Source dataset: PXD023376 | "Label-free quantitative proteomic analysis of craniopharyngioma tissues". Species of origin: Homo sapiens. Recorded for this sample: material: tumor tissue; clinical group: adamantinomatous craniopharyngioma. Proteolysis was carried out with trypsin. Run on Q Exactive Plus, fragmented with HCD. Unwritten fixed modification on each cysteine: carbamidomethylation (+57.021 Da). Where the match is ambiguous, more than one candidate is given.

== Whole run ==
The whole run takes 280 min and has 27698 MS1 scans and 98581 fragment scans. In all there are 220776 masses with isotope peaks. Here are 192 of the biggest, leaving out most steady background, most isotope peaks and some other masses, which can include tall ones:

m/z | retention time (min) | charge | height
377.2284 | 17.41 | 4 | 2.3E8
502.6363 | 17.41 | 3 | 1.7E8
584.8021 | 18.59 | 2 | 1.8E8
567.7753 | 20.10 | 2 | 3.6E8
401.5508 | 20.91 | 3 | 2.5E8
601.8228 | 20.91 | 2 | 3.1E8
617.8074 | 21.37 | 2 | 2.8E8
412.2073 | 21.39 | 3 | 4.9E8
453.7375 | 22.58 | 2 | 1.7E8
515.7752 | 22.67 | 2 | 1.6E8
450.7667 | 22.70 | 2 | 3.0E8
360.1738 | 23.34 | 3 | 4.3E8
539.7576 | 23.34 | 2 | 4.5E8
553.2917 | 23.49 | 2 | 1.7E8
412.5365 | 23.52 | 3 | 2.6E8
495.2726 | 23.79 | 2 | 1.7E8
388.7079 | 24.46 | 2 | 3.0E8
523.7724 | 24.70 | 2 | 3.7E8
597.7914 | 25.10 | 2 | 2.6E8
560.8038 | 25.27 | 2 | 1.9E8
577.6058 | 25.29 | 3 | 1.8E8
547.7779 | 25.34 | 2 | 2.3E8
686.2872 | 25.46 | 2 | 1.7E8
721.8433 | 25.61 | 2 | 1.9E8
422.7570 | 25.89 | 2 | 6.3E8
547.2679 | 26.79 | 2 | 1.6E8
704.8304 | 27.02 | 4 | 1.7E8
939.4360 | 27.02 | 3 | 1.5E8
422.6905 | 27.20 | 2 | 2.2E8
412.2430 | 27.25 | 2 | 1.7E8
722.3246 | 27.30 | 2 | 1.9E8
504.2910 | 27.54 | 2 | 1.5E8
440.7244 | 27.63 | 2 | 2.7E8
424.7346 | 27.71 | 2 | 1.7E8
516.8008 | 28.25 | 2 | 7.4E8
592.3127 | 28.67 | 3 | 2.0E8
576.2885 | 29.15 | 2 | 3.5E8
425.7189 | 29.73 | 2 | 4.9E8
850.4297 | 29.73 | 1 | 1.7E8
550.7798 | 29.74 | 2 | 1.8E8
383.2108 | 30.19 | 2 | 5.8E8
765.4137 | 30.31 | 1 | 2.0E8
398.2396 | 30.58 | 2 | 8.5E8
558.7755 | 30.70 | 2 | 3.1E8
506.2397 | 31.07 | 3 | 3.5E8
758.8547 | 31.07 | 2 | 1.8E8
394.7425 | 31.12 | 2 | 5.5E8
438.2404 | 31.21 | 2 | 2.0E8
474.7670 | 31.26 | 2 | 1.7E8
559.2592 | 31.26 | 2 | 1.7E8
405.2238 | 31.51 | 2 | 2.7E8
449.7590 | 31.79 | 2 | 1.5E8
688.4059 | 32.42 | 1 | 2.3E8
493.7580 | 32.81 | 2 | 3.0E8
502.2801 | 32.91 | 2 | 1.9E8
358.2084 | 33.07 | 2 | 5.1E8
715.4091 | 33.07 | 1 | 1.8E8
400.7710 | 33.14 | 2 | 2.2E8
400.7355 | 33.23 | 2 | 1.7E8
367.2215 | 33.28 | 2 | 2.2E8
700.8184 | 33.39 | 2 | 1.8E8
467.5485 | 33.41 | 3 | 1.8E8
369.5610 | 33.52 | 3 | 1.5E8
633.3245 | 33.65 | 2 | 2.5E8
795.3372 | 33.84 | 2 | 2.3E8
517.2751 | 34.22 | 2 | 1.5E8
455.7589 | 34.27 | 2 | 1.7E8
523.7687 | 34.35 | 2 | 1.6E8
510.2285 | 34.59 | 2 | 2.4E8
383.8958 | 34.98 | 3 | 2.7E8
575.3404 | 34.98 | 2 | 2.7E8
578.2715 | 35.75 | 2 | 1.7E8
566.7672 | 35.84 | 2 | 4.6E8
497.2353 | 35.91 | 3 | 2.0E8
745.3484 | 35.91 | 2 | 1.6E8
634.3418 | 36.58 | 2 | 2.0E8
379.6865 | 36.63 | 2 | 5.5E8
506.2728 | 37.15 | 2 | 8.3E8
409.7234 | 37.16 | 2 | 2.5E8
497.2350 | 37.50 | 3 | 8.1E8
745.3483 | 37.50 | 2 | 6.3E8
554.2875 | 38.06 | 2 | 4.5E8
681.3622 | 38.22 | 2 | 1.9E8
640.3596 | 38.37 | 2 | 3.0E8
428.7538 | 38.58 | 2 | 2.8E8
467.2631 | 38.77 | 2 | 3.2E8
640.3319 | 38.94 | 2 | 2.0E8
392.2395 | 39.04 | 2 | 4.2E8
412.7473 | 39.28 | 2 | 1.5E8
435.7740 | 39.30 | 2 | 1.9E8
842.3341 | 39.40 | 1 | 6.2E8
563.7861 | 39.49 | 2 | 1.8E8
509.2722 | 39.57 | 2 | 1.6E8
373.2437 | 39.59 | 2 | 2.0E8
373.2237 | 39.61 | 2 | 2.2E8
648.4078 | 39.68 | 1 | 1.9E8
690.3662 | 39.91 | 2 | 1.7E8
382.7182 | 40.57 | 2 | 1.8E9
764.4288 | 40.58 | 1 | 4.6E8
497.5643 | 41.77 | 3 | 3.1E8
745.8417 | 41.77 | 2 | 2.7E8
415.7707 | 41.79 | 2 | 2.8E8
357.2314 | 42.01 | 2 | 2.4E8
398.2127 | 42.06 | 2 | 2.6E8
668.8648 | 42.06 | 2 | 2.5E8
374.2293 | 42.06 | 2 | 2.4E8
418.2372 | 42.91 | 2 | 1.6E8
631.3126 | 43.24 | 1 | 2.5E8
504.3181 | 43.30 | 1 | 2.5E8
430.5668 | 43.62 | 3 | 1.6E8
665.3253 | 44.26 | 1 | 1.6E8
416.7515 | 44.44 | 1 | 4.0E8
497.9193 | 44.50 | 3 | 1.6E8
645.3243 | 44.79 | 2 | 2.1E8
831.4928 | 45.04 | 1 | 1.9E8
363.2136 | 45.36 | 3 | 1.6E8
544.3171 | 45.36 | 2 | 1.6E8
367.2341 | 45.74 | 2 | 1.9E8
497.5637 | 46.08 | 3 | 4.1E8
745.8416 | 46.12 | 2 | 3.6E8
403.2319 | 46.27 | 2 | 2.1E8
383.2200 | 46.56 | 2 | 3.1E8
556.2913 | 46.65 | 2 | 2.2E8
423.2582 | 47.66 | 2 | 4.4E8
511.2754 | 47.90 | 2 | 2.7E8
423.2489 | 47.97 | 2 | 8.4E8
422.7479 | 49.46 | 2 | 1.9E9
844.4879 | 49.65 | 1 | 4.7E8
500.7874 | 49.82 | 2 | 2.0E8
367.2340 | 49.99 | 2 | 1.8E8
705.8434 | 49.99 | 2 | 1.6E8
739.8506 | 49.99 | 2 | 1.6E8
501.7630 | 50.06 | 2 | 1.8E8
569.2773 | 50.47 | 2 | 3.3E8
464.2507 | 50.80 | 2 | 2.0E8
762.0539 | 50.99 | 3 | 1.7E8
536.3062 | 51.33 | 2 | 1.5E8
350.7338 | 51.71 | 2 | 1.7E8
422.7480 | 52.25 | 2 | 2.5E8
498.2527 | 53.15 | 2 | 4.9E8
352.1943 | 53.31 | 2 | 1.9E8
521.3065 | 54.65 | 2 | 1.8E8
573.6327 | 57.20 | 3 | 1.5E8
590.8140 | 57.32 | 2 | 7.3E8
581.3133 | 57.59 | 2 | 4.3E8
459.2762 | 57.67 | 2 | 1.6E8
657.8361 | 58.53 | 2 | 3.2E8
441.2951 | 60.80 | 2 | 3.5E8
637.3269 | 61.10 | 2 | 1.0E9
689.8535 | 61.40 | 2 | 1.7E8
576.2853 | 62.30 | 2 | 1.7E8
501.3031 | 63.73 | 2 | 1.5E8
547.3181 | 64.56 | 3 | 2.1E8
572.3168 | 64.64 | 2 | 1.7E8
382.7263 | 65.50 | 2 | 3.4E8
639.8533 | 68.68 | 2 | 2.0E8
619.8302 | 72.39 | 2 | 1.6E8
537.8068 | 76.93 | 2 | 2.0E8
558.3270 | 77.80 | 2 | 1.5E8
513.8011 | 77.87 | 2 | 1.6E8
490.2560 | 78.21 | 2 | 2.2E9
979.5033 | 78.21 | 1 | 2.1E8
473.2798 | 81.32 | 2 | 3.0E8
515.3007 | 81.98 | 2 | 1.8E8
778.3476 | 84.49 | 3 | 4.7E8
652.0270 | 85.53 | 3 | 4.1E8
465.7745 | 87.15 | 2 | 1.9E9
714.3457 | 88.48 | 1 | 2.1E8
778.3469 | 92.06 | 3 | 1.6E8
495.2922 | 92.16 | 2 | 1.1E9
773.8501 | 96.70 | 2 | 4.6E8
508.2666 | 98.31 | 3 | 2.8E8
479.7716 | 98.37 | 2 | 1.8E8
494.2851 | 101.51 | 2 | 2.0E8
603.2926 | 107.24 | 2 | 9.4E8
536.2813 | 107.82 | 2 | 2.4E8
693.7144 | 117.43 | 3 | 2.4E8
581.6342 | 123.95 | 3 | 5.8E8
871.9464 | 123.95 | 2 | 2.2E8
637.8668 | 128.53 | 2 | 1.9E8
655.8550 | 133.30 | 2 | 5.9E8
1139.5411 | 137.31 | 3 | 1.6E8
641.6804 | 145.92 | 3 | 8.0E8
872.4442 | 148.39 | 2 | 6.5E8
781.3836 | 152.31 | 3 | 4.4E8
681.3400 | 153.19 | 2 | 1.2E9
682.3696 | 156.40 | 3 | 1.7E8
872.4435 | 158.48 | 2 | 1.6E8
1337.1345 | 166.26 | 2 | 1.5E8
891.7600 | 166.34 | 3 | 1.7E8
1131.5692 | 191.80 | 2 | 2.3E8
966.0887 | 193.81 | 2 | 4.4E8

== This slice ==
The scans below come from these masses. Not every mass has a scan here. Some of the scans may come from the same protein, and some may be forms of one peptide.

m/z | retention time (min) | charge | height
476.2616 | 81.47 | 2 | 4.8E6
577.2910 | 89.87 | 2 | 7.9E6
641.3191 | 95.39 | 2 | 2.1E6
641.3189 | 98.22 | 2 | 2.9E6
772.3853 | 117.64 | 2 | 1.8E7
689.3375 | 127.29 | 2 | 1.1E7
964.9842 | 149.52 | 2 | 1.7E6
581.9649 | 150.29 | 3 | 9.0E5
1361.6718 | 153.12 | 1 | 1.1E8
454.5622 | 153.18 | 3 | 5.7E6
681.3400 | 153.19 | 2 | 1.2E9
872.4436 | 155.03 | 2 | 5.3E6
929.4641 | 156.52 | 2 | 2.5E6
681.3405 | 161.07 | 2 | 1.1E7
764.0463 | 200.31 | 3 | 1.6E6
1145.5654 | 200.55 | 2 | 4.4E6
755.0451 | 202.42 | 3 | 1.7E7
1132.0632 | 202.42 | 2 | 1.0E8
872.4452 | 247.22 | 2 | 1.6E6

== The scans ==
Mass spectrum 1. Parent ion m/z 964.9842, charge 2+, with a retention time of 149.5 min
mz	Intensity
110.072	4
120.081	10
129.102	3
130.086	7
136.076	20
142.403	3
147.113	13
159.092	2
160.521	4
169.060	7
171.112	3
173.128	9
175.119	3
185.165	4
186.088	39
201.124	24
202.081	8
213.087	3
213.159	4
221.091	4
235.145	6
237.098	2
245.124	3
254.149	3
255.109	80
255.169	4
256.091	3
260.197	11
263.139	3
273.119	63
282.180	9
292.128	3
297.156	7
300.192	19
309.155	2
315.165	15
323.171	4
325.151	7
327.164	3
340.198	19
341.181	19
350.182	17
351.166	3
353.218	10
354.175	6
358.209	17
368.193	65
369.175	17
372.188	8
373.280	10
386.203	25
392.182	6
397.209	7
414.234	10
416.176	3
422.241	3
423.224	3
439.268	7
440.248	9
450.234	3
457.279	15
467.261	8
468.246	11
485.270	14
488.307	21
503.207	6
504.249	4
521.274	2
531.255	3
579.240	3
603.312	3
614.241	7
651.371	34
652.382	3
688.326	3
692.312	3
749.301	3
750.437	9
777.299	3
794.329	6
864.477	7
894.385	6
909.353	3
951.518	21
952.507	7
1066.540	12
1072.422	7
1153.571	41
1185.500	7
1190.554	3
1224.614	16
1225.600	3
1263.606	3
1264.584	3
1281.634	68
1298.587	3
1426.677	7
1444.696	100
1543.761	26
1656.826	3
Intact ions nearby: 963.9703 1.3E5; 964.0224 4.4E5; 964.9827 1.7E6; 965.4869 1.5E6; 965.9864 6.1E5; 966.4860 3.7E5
Peak annotations:
y1	147.113
y2	260.197
y3	373.280
y4	488.307
y5	651.371
y6	750.437
y7	864.477
y8	951.518
y9	1066.540
y10	1153.571
y11	1224.614
y12	1281.634
y13	1444.696
y14	1543.761
b2	186.088
b3	273.119
b4	386.203
b5	485.270
y1-H2O	129.102
y1-NH3	130.086
y13-H2O	1426.677
b2-NH3	169.060
b3-H2O	255.109
b3-NH3	256.091
b4-H2O	368.193
b4-NH3	369.175
b5-H2O	467.261
b5-NH3	468.246
b7-NH3	688.326
a3	245.124
a4	358.209
a5	457.279
SL-CO internal	173.128
LV-CO internal	185.165
SL internal	201.124
NS internal	202.081
LV internal	213.159
YG internal	221.091
VY-CO internal	235.145
VY internal	263.139
SLV-H2O internal	282.180
YGA internal	292.128
NSL-H2O internal	297.156
SLV internal	300.192
NSL internal	315.165
YDL internal	392.182
NSLV internal	414.234
DSNV internal	416.176
imm(Y)	136.076
Ranked matches:
#1 ANSLVYGASDSNVYDLLK (prob. 0.99)

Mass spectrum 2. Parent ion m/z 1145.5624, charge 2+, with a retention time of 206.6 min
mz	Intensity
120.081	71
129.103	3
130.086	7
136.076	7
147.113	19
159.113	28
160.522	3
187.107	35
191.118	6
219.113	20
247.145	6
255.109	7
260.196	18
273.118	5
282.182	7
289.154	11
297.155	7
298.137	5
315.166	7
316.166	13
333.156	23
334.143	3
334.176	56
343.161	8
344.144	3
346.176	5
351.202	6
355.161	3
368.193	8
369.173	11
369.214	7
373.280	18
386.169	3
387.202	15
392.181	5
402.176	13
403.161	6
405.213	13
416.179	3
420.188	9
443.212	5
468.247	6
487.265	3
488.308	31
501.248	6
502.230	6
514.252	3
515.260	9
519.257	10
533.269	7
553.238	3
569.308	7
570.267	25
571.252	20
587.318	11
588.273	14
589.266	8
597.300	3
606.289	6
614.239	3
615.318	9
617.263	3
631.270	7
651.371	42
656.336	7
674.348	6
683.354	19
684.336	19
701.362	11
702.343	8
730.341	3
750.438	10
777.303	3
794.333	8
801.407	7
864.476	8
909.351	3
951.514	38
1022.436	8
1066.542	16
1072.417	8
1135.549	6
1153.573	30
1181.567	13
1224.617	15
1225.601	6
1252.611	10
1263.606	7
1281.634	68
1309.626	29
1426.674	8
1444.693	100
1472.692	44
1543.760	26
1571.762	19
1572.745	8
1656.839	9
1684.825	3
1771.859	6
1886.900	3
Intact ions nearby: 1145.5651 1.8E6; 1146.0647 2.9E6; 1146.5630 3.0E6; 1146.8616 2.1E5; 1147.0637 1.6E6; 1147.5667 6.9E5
Peak annotations:
y1	147.113
y2	260.196
y3	373.280
y4	488.308
y5	651.371
y6	750.438
y7	864.476
y8	951.514
y9	1066.542
y10	1181.567
y11	1252.611
y12	1309.626
y13	1472.692
y14	1571.762
y16	1771.859
b2	187.107
b3	334.176
b4	405.213
b5	519.257
b6	606.289
y1-H2O	129.103
y1-NH3	130.086
b3-H2O	316.166
b4-H2O	387.202
b5-H2O	501.248
b5-NH3	502.230
b6-H2O	588.273
b6-NH3	589.266
b7-H2O	701.362
b7-NH3	702.343
b8-NH3	801.407
a2	159.113
FA-CO internal	191.118
FA internal	219.113
VF internal	247.145
ANS-H2O internal	255.109
ANS internal	273.118
NSL-H2O internal	297.155
NSL internal	315.166
FAN internal	333.156
YDL internal	392.181
DSNV internal	416.179
FANS internal	420.188
imm(F)	120.081
imm(Y)	136.076
Ranked matches:
#1 SVFANSLVYGAS(fo)DSNVYDLLK (prob. 0.45)
#2 something unlisted (prob. 0.55)

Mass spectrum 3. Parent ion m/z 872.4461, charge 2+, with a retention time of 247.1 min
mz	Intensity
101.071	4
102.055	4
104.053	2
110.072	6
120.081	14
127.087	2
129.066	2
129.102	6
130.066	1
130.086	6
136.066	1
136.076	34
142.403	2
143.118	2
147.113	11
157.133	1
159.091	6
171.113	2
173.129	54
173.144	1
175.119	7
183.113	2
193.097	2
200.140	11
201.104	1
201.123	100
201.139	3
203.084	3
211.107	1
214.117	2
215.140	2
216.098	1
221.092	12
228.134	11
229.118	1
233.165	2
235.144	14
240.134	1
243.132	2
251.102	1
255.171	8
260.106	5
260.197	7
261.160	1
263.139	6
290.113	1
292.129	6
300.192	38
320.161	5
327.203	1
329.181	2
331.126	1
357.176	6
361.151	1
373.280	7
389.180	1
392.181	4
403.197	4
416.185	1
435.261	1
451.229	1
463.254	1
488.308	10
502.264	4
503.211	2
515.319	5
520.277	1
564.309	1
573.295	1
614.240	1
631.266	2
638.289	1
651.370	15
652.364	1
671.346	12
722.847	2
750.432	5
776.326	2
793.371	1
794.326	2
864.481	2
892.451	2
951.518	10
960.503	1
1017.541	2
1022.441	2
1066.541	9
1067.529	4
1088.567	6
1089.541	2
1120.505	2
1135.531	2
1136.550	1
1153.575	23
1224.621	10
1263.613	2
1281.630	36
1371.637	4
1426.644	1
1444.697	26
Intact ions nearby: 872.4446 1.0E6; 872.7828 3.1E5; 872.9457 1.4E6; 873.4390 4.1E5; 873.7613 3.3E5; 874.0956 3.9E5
Compared with scan 1, this peptide measures about 185.08 Da lighter. Recurring here: that scan's y6, y7, y8, y9, y10, y11, y12 and y13. Moved by the same mass: that scan's b4 to 201.123 (b2 here), b5 to 300.192 (b3 here).
Peak annotations:
y1	147.113
y2	260.197
y3	373.280
y4	488.308
y5	651.370
y6	750.432
y7	864.481
y8	951.518
y9	1066.541
y10	1153.575
y11	1224.621
y12	1281.630
y13	1444.697
y13++	722.847
b2	201.123
b3	300.192
b4	463.254
b5	520.277
b8	793.371
y1-H2O	129.102
y1-NH3	130.086
y10-NH3	1136.550
y12-H2O	1263.613
b2-H2O	183.113
b5-H2O	502.264
a2	173.129
a4	435.261
GA-CO internal	101.071
GA internal	129.066
YG-CO internal	193.097
NV internal	214.117
GAS internal	216.098
YG internal	221.092
DL internal	229.118
VY-CO internal	235.144
VY internal	263.139
YGA internal	292.129
VYG internal	320.161
GASD internal	331.126
YDL internal	392.181
imm(Y)	136.076
Ranked matches:
#1 SLVYGASDSNVYDLLK (prob. 0.99)

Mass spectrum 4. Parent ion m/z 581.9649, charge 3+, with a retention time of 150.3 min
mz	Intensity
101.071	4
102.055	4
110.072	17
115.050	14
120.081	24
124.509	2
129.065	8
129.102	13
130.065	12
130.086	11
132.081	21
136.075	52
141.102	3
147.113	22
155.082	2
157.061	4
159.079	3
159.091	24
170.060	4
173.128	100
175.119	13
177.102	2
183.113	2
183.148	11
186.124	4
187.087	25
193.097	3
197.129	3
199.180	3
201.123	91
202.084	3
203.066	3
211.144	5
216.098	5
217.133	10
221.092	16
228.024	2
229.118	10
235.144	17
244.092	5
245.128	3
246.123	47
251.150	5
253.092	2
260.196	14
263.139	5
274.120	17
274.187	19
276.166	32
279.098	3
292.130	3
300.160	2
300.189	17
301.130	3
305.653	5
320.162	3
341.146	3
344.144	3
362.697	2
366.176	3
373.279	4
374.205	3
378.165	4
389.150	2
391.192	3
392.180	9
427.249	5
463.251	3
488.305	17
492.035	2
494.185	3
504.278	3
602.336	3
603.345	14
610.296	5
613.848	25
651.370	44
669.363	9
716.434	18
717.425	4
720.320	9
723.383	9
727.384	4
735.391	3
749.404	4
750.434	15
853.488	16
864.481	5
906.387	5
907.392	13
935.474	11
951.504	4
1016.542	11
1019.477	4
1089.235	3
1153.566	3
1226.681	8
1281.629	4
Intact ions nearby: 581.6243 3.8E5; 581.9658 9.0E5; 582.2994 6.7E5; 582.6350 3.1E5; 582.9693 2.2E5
Same neutral mass as scan 3, at another charge, but 97 min earlier. Recurring here: scan 3's y3, y4, y5, y6, y7, y8, y10 and y12.
Peak annotations:
y1	147.113
y2	260.196
y3	373.279
y4	488.305
y5	651.370
y6	750.434
y7	864.481
y8	951.504
y10	1153.566
y12	1281.629
b2	201.123
b3	300.189
b4	463.251
y1-H2O	129.102
y1-NH3	130.086
b2-H2O	183.113
a2	173.128
GAS internal	216.098
YGA internal	292.130
VYD internal	378.165
YDL internal	392.180
imm(Y)	136.075
Ranked matches:
#1 SLVYGASDSNVYDLLK (prob. 0.99)

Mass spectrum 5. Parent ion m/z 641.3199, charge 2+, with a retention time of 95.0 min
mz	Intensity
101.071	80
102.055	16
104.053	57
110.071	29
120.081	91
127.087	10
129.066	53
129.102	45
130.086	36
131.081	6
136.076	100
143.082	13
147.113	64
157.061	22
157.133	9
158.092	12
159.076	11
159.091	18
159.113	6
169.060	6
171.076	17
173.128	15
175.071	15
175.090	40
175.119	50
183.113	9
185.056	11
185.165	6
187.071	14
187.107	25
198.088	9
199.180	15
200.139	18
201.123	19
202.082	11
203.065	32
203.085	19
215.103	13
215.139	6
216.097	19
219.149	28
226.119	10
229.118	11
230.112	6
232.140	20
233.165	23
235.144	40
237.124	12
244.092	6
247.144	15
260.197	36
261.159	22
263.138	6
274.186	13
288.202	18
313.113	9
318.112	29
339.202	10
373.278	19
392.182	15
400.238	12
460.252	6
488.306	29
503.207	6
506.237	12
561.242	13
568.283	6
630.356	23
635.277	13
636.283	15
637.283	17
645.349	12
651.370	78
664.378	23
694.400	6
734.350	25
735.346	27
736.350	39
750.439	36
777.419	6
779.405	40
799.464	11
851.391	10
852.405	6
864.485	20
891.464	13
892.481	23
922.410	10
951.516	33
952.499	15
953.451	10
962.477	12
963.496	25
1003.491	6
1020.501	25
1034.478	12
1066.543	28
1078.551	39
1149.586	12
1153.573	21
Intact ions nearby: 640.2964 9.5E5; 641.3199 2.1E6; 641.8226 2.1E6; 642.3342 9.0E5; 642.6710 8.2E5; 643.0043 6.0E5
Relative to scan 4, the neutral mass is about 462.25 Da lighter. Shared peaks include that scan's y2, y3, y4, y5, y6, y7, y8 and y10.
Peak annotations:
y1	147.113
y2	260.197
y3	373.278
y4	488.306
y5	651.370
y6	750.439
y7	864.485
y8	951.516
y9	1066.543
y10	1153.573
b2	129.066
b3	216.097
y1-H2O	129.102
y1-NH3	130.086
y10-H2O++	568.283
b3-H2O	198.088
b4-H2O	313.113
a2	101.071
YDL internal	392.182
imm(Y)	136.076
Ranked matches:
#1 GASDSNVYDLLK (prob. 0.99)

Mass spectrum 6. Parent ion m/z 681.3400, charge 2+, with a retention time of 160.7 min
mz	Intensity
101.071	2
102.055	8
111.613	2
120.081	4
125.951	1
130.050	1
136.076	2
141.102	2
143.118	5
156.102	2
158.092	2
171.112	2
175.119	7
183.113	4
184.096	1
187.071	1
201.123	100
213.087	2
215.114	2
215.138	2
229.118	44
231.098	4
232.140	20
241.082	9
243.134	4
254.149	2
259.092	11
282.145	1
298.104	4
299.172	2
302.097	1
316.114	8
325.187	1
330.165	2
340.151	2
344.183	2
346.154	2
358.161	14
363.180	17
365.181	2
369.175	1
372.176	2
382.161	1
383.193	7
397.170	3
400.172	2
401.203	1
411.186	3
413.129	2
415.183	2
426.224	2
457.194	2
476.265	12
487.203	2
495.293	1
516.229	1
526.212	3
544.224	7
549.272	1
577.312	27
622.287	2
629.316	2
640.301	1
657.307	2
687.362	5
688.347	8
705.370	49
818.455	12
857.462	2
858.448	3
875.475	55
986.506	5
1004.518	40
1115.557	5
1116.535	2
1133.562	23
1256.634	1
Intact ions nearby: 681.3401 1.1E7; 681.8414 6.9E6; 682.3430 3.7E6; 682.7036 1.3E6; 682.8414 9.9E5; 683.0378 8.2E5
Peak annotations:
y1	175.119
y2	232.140
y3	363.180
y4	476.265
y5	577.312
y6	705.370
y7	818.455
y8	875.475
y9	1004.518
y10	1133.562
b2	229.118
b3	358.161
b4	487.203
b5	544.224
b6	657.307
y1-NH3	158.092
y2-NH3	215.114
y3-NH3	346.154
y6-H2O	687.362
y6-NH3	688.347
y6-H2O++	344.183
y8-H2O	857.462
y8-NH3	858.448
y9-H2O	986.506
y10-H2O	1115.557
y10-NH3	1116.535
b3-H2O	340.151
b5-H2O	526.212
a2	201.123
a3	330.165
a5	516.229
a6	629.316
GI-CO internal	143.118
GI internal	171.112
EG internal	187.071
TL internal	215.138
EE-CO internal	231.098
EE-H2O internal	241.082
LE internal	243.134
EE internal	259.092
EEG-H2O internal	298.104
GIQ internal	299.172
EEG internal	316.114
LEE internal	372.176
imm(Q)	101.071
imm(E)	102.055
Ranked matches:
#1 DLEEGIQTLMGR (prob. 0.99)

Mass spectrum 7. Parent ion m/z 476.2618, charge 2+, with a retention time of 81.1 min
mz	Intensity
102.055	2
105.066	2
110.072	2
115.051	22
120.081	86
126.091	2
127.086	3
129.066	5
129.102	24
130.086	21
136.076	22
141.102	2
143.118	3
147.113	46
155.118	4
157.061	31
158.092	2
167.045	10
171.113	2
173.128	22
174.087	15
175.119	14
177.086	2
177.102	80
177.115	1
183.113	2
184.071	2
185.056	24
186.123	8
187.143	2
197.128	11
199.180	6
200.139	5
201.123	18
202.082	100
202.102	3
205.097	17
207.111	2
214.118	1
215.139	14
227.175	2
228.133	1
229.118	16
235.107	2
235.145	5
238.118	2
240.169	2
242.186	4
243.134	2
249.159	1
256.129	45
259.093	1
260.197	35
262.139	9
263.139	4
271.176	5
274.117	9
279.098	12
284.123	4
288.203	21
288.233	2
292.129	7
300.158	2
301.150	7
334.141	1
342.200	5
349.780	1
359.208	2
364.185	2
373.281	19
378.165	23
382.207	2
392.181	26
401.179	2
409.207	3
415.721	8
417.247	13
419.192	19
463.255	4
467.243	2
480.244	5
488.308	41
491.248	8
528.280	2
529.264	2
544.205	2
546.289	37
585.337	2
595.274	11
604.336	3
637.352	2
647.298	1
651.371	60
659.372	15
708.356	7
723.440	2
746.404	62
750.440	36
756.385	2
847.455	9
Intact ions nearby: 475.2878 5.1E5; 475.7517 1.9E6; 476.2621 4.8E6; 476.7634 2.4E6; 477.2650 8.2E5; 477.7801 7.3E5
Compared with scan 5, this peptide measures about 330.12 Da lighter. The peaks in common include that scan's y1, y2, y3, y4, y5 and y6.
Peak annotations:
y1	147.113
y2	260.197
y3	373.281
y4	488.308
y5	651.371
y6	750.440
b2	202.082
b3	301.150
y1-H2O	129.102
y1-NH3	130.086
y2-H2O	242.186
y7-NH3	847.455
b2-H2O	184.071
b2-NH3	185.056
b3-NH3	284.123
a2	174.087
DLL internal	342.200
VYD internal	378.165
YDL internal	392.181
VYDL internal	491.248
imm(Y)	136.076
Ranked matches:
#1 SNVYDLLK (prob. 0.99)

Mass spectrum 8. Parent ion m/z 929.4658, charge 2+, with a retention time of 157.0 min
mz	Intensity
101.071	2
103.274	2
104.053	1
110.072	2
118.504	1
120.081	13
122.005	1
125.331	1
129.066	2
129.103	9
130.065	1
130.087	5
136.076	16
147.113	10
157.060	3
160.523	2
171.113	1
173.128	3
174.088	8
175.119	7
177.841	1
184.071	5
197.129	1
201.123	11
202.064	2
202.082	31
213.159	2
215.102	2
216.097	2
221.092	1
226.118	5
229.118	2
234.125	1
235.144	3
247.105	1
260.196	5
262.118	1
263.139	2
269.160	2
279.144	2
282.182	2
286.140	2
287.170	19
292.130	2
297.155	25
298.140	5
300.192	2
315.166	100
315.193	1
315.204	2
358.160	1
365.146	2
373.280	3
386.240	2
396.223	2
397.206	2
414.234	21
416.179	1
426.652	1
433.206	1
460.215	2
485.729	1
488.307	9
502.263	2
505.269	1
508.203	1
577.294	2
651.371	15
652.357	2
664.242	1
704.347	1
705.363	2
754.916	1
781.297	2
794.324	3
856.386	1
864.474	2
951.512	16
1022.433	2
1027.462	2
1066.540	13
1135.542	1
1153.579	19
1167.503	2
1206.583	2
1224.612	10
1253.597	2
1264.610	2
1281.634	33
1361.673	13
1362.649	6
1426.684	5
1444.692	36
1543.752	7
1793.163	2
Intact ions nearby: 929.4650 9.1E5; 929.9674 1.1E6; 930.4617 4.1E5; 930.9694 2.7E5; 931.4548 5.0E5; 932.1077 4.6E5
Compared with scan 1, this peptide measures about 71.04 Da lighter. Shared peaks include that scan's y7, y8, y9, y10, y11, y12, y13 and y14. Shifted by that mass: scan 1's b3 to 202.082 (b2 here), b4 to 315.166 (b3 here), b5 to 414.234 (b4 here).
Peak annotations:
y1	147.113
y2	260.196
y3	373.280
y4	488.307
y5	651.371
y7	864.474
y8	951.512
y9	1066.540
y10	1153.579
y11	1224.612
y12	1281.634
y13	1444.692
y14	1543.752
b2	202.082
b3	315.166
b4	414.234
b5	577.294
b7	705.363
y1-H2O	129.103
y1-NH3	130.087
y12-NH3	1264.610
y13-H2O	1426.684
b2-H2O	184.071
b3-H2O	297.155
b3-NH3	298.140
b4-H2O	396.223
b4-NH3	397.206
a2	174.088
a3	287.170
a4	386.240
GA-CO internal	101.071
GA internal	129.066
SL-CO internal	173.128
SL internal	201.123
LV internal	213.159
GAS internal	216.097
YG internal	221.092
DL internal	229.118
VY-CO internal	235.144
VY internal	263.139
SLV-H2O internal	282.182
YGA internal	292.130
SLV internal	300.192
DSNV internal	416.179
imm(Y)	136.076
Ranked matches:
#1 NSLVYGASDSNVYDLLK (prob. 0.99)

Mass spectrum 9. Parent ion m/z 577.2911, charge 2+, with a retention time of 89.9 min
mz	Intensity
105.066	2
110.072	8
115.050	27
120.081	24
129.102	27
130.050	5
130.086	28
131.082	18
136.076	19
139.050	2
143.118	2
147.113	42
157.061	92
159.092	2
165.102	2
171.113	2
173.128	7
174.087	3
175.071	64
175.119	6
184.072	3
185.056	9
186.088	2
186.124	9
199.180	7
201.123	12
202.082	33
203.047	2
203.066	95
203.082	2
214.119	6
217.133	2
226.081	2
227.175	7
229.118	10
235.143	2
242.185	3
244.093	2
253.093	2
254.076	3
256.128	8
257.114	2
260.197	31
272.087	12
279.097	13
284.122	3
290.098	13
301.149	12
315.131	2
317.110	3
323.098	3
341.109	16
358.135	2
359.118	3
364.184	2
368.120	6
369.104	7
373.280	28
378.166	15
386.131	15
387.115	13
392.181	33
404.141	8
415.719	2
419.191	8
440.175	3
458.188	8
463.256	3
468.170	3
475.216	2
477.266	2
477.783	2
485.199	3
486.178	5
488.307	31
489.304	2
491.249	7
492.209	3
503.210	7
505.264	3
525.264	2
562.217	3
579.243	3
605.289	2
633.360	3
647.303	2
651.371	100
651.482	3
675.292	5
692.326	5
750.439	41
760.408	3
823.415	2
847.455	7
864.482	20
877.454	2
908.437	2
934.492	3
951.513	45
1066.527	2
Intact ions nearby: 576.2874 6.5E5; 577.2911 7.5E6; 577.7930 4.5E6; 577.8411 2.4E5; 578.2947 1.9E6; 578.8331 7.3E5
Relative to scan 5, this peptide measures about 128.06 Da lighter. Shared peaks include that scan's y1, y2, y3, y4, y5, y6, y7 and y8.
Peak annotations:
y1	147.113
y2	260.197
y3	373.280
y4	488.307
y5	651.371
y6	750.439
y7	864.482
y8	951.513
b2	203.066
b3	290.098
b4	404.141
b5	503.210
y1-H2O	129.102
y1-NH3	130.086
y2-H2O	242.185
y5-H2O	633.360
y7-NH3	847.455
y8-NH3	934.492
y9-NH3++	525.264
b2-H2O	185.056
b3-H2O	272.087
b4-H2O	386.131
b4-NH3	387.115
b5-H2O	485.199
b5-NH3	486.178
a2	175.071
a5	475.216
SN-CO internal	174.087
SN-H2O internal	184.072
NV-CO internal	186.124
LL-CO internal	199.180
DL-CO internal	201.123
SN internal	202.082
NV internal	214.119
LL internal	227.175
DL internal	229.118
YD internal	279.097
SNV internal	301.149
DSN internal	317.110
VYD internal	378.166
YDL internal	392.181
VYDL internal	491.249
NVYD internal	492.209
YDLL internal	505.264
imm(Y)	136.076
Ranked matches:
#1 SDSNVYDLLK (prob. 0.99)

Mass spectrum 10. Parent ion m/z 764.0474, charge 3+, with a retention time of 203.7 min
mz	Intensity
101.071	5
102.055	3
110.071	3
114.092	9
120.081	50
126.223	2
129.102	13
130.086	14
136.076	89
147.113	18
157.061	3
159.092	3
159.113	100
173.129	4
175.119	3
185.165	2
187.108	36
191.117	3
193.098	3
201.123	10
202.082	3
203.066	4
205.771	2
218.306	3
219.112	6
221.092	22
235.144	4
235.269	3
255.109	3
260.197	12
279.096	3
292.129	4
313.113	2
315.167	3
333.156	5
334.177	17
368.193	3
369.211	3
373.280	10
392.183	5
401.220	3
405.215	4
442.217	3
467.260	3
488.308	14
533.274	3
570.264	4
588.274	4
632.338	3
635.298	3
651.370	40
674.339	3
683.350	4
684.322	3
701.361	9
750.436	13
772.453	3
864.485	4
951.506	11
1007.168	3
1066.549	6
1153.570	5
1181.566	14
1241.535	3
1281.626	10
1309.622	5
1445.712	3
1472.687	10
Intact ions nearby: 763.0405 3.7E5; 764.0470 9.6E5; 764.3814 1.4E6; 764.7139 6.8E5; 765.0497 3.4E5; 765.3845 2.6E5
Relative to scan 1, the neutral mass is about 361.17 Da heavier. The peaks in common include that scan's y2, y3, y4, y5, y6, y7, y8 and y9.
Peak annotations:
y1	147.113
y2	260.197
y3	373.280
y4	488.308
y5	651.370
y6	750.436
y7	864.485
y8	951.506
y9	1066.549
y10	1181.566
y12	1309.622
y13	1472.687
b2	187.108
b3	334.177
b4	405.215
y1-H2O	129.102
y1-NH3	130.086
y8-H2O++	467.260
b6-H2O	588.274
b7-H2O	701.361
a2	159.113
SL-CO internal	173.129
FA-CO internal	191.117
YG-CO internal	193.098
SL internal	201.123
NS internal	202.082
DS internal	203.066
FA internal	219.112
YG internal	221.092
YD internal	279.096
YGA internal	292.129
NSL internal	315.167
FAN internal	333.156
YDL internal	392.183
imm(F)	120.081
imm(Y)	136.076
Ranked matches:
#1 SVFANSLVYGAS(fo)DSNVYDLLK (prob. 0.85)
#2 something unlisted (prob. 0.15)

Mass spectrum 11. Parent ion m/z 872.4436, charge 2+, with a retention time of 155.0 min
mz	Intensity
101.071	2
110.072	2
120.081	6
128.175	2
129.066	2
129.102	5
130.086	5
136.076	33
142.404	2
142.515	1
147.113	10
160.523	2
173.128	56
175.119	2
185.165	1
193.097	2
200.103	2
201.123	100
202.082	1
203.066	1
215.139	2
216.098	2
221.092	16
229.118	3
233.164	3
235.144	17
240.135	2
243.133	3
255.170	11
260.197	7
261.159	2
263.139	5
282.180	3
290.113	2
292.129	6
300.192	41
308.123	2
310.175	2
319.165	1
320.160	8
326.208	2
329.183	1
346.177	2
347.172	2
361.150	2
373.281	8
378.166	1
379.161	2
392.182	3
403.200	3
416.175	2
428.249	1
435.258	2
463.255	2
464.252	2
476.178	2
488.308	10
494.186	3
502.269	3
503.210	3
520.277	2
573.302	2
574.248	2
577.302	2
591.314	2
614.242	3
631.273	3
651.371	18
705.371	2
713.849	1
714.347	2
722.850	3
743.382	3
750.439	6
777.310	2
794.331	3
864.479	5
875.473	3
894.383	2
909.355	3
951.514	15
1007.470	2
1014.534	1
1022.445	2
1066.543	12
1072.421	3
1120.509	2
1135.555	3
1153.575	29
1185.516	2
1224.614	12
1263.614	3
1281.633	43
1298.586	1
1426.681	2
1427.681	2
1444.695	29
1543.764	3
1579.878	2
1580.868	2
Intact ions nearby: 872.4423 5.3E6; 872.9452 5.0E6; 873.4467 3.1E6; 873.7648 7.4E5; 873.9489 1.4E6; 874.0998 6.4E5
The same neutral mass as scan 4, in a different charge state, but 5 min later. Shared peaks include that scan's y3, y4, y5, y6, y7, y8, y10 and y12.
Peak annotations:
y1	147.113
y2	260.197
y3	373.281
y4	488.308
y5	651.371
y6	750.439
y7	864.479
y8	951.514
y9	1066.543
y10	1153.575
y11	1224.614
y12	1281.633
y13	1444.695
y13++	722.850
y14	1543.764
b2	201.123
b3	300.192
b4	463.255
b5	520.277
b6	591.314
y1-H2O	129.102
y1-NH3	130.086
y10-H2O	1135.555
y12-H2O	1263.614
y13-H2O	1426.681
y13-NH3	1427.681
y13-H2O++	713.849
b3-H2O	282.180
b5-H2O	502.269
b6-H2O	573.302
a2	173.128
a4	435.258
GA-CO internal	101.071
GA internal	129.066
YG-CO internal	193.097
SN internal	202.082
SD internal	203.066
GAS internal	216.098
YG internal	221.092
DL internal	229.118
VY-CO internal	235.144
VY internal	263.139
YGA internal	292.129
VYG internal	320.160
VYD internal	378.166
YGAS internal	379.161
YDL internal	392.182
DSNV internal	416.175
imm(Y)	136.076
y13-H2O++ M+1	714.347
Ranked matches:
#1 SLVYGASDSNVYDLLK (prob. 0.99)

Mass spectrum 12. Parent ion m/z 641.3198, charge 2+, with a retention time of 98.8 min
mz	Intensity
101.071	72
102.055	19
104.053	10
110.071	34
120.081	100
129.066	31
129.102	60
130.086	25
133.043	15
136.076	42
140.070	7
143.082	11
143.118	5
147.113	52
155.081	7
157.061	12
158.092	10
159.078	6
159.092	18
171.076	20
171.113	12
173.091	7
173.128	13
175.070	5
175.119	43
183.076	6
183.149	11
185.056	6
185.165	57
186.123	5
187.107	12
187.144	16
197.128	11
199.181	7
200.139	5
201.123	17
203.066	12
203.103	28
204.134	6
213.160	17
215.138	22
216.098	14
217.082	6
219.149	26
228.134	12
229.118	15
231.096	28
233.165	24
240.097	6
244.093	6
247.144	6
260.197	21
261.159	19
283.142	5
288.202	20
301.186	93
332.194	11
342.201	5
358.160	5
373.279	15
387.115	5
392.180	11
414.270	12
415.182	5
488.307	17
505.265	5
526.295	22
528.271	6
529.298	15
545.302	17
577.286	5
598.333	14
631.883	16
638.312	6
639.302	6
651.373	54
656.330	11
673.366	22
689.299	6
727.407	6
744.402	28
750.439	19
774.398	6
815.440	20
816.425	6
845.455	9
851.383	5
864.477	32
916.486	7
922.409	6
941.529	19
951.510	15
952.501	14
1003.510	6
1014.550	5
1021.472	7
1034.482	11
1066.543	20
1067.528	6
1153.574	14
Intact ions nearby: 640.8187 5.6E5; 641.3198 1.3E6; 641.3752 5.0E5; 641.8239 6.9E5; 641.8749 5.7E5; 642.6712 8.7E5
The same precursor as scan 5, but 4 min later. The peaks in common include that scan's y3, y4, y5, y6, y7, y8, y9 and y10.
Peak annotations:
y1	147.113
y2	260.197
y3	373.279
y4	488.307
y5	651.373
y6	750.439
y7	864.477
y8	951.510
y9	1066.543
y10	1153.574
y10++	577.286
b2	129.066
b3	216.098
y1-H2O	129.102
y1-NH3	130.086
a2	101.071
DLL internal	342.201
YDL internal	392.180
YDLL internal	505.265
imm(Y)	136.076
Ranked matches:
#1 GASDSNVYDLLK (prob. 0.99)

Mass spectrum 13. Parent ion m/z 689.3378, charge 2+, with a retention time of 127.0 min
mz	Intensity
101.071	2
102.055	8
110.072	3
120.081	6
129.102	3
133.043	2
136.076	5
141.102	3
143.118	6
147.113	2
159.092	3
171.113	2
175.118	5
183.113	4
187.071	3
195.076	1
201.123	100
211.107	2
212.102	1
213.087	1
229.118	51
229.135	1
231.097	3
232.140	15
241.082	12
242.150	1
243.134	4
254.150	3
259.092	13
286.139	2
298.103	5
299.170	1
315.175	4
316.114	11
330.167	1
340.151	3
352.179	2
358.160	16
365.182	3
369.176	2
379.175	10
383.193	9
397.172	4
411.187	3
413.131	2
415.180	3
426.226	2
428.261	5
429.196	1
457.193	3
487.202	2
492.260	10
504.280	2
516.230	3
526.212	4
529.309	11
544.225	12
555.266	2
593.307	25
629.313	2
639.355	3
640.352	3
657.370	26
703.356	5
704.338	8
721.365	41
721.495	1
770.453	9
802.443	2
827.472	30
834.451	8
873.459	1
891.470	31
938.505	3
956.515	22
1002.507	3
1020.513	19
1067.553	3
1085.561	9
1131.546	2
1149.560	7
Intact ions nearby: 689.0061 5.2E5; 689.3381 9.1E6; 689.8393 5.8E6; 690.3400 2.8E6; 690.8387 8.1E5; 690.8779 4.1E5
Compared with scan 6, the neutral mass is about 16.00 Da heavier. Shared peaks include scan 6's b2, b3, b4, b5, y1 and y2. Shifted by that mass: that scan's y3 to 379.175, y4 to 492.260, y5 to 593.307, y6 to 721.365, y7 to 834.451.
Peak annotations:
y1	175.118
y2	232.140
y3	379.175
y4	492.260
y5	593.307
y6	721.365
y7	834.451
y8	891.470
y9	1020.513
y10	1149.560
b2	229.118
b3	358.160
b4	487.202
b5	544.225
y3-CH4SO	315.175
y4-CH4SO	428.261
y5-CH4SO	529.309
y6-CH4SO	657.370
y6-H2O	703.356
y6-NH3	704.338
y6-H2O++	352.179
y7-CH4SO	770.453
y8-CH4SO	827.472
y8-H2O	873.459
y9-CH4SO	956.515
y9-H2O	1002.507
y10-CH4SO	1085.561
y10-H2O	1131.546
b2-H2O	211.107
b3-H2O	340.151
b5-H2O	526.212
a2	201.123
a3	330.167
a5	516.230
GI-CO internal	143.118
GI internal	171.113
EG internal	187.071
EE-CO internal	231.097
EE-H2O internal	241.082
IQ internal	242.150
LE internal	243.134
EE internal	259.092
EEG-H2O internal	298.103
GIQ internal	299.170
EEG internal	316.114
LEEG internal	429.196
imm(Q)	101.071
imm(E)	102.055
Ranked matches:
#1 DLEEGIQTLM(ox)GR (prob. 0.99)

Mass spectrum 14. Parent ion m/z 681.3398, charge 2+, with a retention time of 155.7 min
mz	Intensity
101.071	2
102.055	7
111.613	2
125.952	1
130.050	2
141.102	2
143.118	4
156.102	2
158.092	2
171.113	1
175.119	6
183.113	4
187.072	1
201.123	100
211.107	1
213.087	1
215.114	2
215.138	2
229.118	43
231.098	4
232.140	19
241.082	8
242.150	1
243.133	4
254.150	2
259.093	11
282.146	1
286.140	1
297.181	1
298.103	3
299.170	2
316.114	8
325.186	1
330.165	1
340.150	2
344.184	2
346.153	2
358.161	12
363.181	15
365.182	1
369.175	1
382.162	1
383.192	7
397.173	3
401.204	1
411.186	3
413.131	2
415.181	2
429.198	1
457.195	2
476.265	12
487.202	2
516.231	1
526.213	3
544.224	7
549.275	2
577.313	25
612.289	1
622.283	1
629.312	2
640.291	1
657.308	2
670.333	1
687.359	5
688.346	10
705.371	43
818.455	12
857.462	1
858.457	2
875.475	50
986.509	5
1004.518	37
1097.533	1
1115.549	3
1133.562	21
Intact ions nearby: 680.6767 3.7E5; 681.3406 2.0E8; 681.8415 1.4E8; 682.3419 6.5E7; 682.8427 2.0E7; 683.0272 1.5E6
Same precursor as scan 6, but 5 min earlier. Shared peaks include scan 6's y3, y4, y5, y6, y7, y8, y9 and y10.
Peak annotations:
y1	175.119
y2	232.140
y3	363.181
y4	476.265
y5	577.313
y6	705.371
y7	818.455
y8	875.475
y9	1004.518
y10	1133.562
b2	229.118
b3	358.161
b4	487.202
b5	544.224
b6	657.308
y1-NH3	158.092
y2-NH3	215.114
y3-NH3	346.153
y6-H2O	687.359
y6-NH3	688.346
y6-H2O++	344.184
y8-H2O	857.462
y8-NH3	858.457
y9-H2O	986.509
y10-H2O	1115.549
b2-H2O	211.107
b3-H2O	340.150
b5-H2O	526.213
a2	201.123
a3	330.165
a5	516.231
a6	629.312
GI-CO internal	143.118
GI internal	171.113
EG internal	187.072
TL internal	215.138
EE-CO internal	231.098
EE-H2O internal	241.082
IQ internal	242.150
LE internal	243.133
EE internal	259.093
EEG-H2O internal	298.103
GIQ internal	299.170
EEG internal	316.114
LEEG internal	429.198
imm(Q)	101.071
imm(E)	102.055
Ranked matches:
#1 DLEEGIQTLMGR (prob. 0.99)

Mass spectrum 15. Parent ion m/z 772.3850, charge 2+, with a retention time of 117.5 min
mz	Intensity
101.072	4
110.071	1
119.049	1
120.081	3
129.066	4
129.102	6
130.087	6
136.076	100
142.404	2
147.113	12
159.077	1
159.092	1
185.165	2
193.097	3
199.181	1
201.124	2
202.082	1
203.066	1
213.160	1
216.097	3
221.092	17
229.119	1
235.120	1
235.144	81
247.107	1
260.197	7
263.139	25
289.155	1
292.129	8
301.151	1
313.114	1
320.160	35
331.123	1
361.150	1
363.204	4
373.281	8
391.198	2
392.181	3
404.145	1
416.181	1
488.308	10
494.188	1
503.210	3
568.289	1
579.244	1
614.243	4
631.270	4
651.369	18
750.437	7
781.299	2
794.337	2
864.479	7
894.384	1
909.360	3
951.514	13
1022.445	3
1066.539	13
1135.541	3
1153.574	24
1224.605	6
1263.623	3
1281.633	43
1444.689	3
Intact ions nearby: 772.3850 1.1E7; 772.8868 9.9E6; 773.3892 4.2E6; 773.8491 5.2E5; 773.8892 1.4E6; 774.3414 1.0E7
Against scan 11, this peptide measures about 200.12 Da lighter. The peaks in common include scan 11's y6, y7, y8, y9, y10, y11, y12 and y13. Moved by the same mass: scan 11's b4 to 263.139 (b2 here), b5 to 320.160 (b3 here), b6 to 391.198 (b4 here).
Peak annotations:
y1	147.113
y2	260.197
y3	373.281
y4	488.308
y5	651.369
y6	750.437
y7	864.479
y8	951.514
y9	1066.539
y10	1153.574
y11	1224.605
y12	1281.633
y13	1444.689
b2	263.139
b3	320.160
b4	391.198
b8	794.337
y1-H2O	129.102
y1-NH3	130.087
y10-H2O++	568.289
y12-H2O	1263.623
a2	235.144
a4	363.204
GA-CO internal	101.072
GA internal	129.066
AS internal	159.077
YG-CO internal	193.097
DL-CO internal	201.124
SN internal	202.082
SD internal	203.066
GAS internal	216.097
YG internal	221.092
DL internal	229.119
YGA internal	292.129
SNV internal	301.151
GASD internal	331.123
YDL internal	392.181
DSNV internal	416.181
imm(Y)	136.076
Ranked matches:
#1 VYGASDSNVYDLLK (prob. 0.99)

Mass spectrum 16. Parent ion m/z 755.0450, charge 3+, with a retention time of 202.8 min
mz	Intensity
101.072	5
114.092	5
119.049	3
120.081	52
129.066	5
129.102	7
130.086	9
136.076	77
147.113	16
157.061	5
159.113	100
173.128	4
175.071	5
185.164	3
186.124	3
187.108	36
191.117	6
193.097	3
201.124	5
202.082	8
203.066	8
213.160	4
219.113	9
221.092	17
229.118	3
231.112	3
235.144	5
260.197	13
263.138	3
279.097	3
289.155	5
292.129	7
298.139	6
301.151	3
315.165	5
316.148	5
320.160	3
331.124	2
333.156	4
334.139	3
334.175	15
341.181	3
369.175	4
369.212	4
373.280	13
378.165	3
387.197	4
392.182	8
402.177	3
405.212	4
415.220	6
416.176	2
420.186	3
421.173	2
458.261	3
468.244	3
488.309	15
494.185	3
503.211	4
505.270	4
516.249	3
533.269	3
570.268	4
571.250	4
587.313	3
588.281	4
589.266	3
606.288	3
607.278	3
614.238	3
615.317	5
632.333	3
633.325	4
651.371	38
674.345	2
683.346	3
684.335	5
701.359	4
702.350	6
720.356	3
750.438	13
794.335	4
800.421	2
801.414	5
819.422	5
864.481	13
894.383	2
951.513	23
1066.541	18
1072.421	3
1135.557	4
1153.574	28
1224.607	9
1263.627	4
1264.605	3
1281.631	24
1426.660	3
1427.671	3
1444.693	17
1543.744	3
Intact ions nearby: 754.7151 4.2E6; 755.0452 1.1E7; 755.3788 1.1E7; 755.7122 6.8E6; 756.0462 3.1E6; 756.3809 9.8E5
Against scan 10, the neutral mass is about 27.01 Da lighter. The peaks in common include scan 10's y2, y3, y4, y5, y6, y7, y8 and y9.
Peak annotations:
y1	147.113
y2	260.197
y3	373.280
y4	488.309
y5	651.371
y6	750.438
y7	864.481
y8	951.513
y9	1066.541
y10	1153.574
y11	1224.607
y12	1281.631
y13	1444.693
b2	187.108
b3	334.175
b4	405.212
b6	607.278
b7	720.356
b8	819.422
y1-H2O	129.102
y1-NH3	130.086
y10-H2O	1135.557
y12-H2O	1263.627
y12-NH3	1264.605
y13-NH3	1427.671
b5-NH3	503.211
b6-H2O	589.266
b7-H2O	702.350
b8-H2O	801.414
a2	159.113
GA-CO internal	101.072
GA internal	129.066
SL-CO internal	173.128
N(deam)S-CO internal	175.071
LV-CO internal	185.164
FA-CO internal	191.117
YG-CO internal	193.097
SL internal	201.124
SN internal	202.082
N(deam)S internal	203.066
LV internal	213.160
FA internal	219.113
YG internal	221.092
DL internal	229.118
VY-CO internal	235.144
VY internal	263.138
YD internal	279.097
YGA internal	292.129
N(deam)SL-H2O internal	298.139
SNV internal	301.151
N(deam)SL internal	316.148
VYG internal	320.160
GASD internal	331.124
FAN(deam) internal	334.139
VYD internal	378.165
YDL internal	392.182
N(deam)SLV internal	415.220
DSNV internal	416.176
FAN(deam)S internal	421.173
imm(F)	120.081
imm(Y)	136.076
Ranked matches:
#1 SVFAN(deam)SLVYGASDSNVYDLLK (prob. 0.85)
#2 SVFANSLVYGASDSNVYDLLK isolated at M+1 (prob. 0.05)

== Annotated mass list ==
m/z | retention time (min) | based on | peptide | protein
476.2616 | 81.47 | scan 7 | SNVYDLLK | GH1
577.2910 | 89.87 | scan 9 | SDSNVYDLLK | GH1
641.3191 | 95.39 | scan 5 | GASDSNVYDLLK | GH1
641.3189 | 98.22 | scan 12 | GASDSNVYDLLK | GH1
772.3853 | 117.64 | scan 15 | VYGASDSNVYDLLK | GH1
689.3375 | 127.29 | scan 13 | DLEEGIQTLM(ox)GR | GH1 (or a close relative)
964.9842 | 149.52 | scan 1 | ANSLVYGASDSNVYDLLK | GH1
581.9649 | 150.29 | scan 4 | SLVYGASDSNVYDLLK | GH1
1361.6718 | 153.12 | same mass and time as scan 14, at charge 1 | DLEEGIQTLMGR | GH1 (or a close relative)
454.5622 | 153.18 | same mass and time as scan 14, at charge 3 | DLEEGIQTLMGR | GH1 (or a close relative)
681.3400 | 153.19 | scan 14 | DLEEGIQTLMGR | GH1 (or a close relative)
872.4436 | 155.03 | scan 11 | SLVYGASDSNVYDLLK | GH1
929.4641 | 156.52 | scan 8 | NSLVYGASDSNVYDLLK | GH1
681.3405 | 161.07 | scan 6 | DLEEGIQTLMGR | GH1 (or a close relative)
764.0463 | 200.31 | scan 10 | SVFANSLVYGAS(fo)DSNVYDLLK | GH1
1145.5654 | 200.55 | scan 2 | SVFANSLVYGAS(fo)DSNVYDLLK (only a guess) | GH1, if the peptide is right
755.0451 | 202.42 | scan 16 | SVFAN(deam)SLVYGASDSNVYDLLK | GH1
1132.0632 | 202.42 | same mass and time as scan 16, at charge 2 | SVFAN(deam)SLVYGASDSNVYDLLK | GH1
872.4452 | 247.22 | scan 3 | SLVYGASDSNVYDLLK | GH1

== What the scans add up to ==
- Scans 1, 3, 4, 5, 6, 7, 8, 9, 10, 11, 12, 13, 14, 15 and 16: 9 peptides of Somatotropin (GH1, P01241). These scans cover residues 121-153 of its 217 residues. 1 of the peptides could also come from a close relative. Scan 2 may belong here too.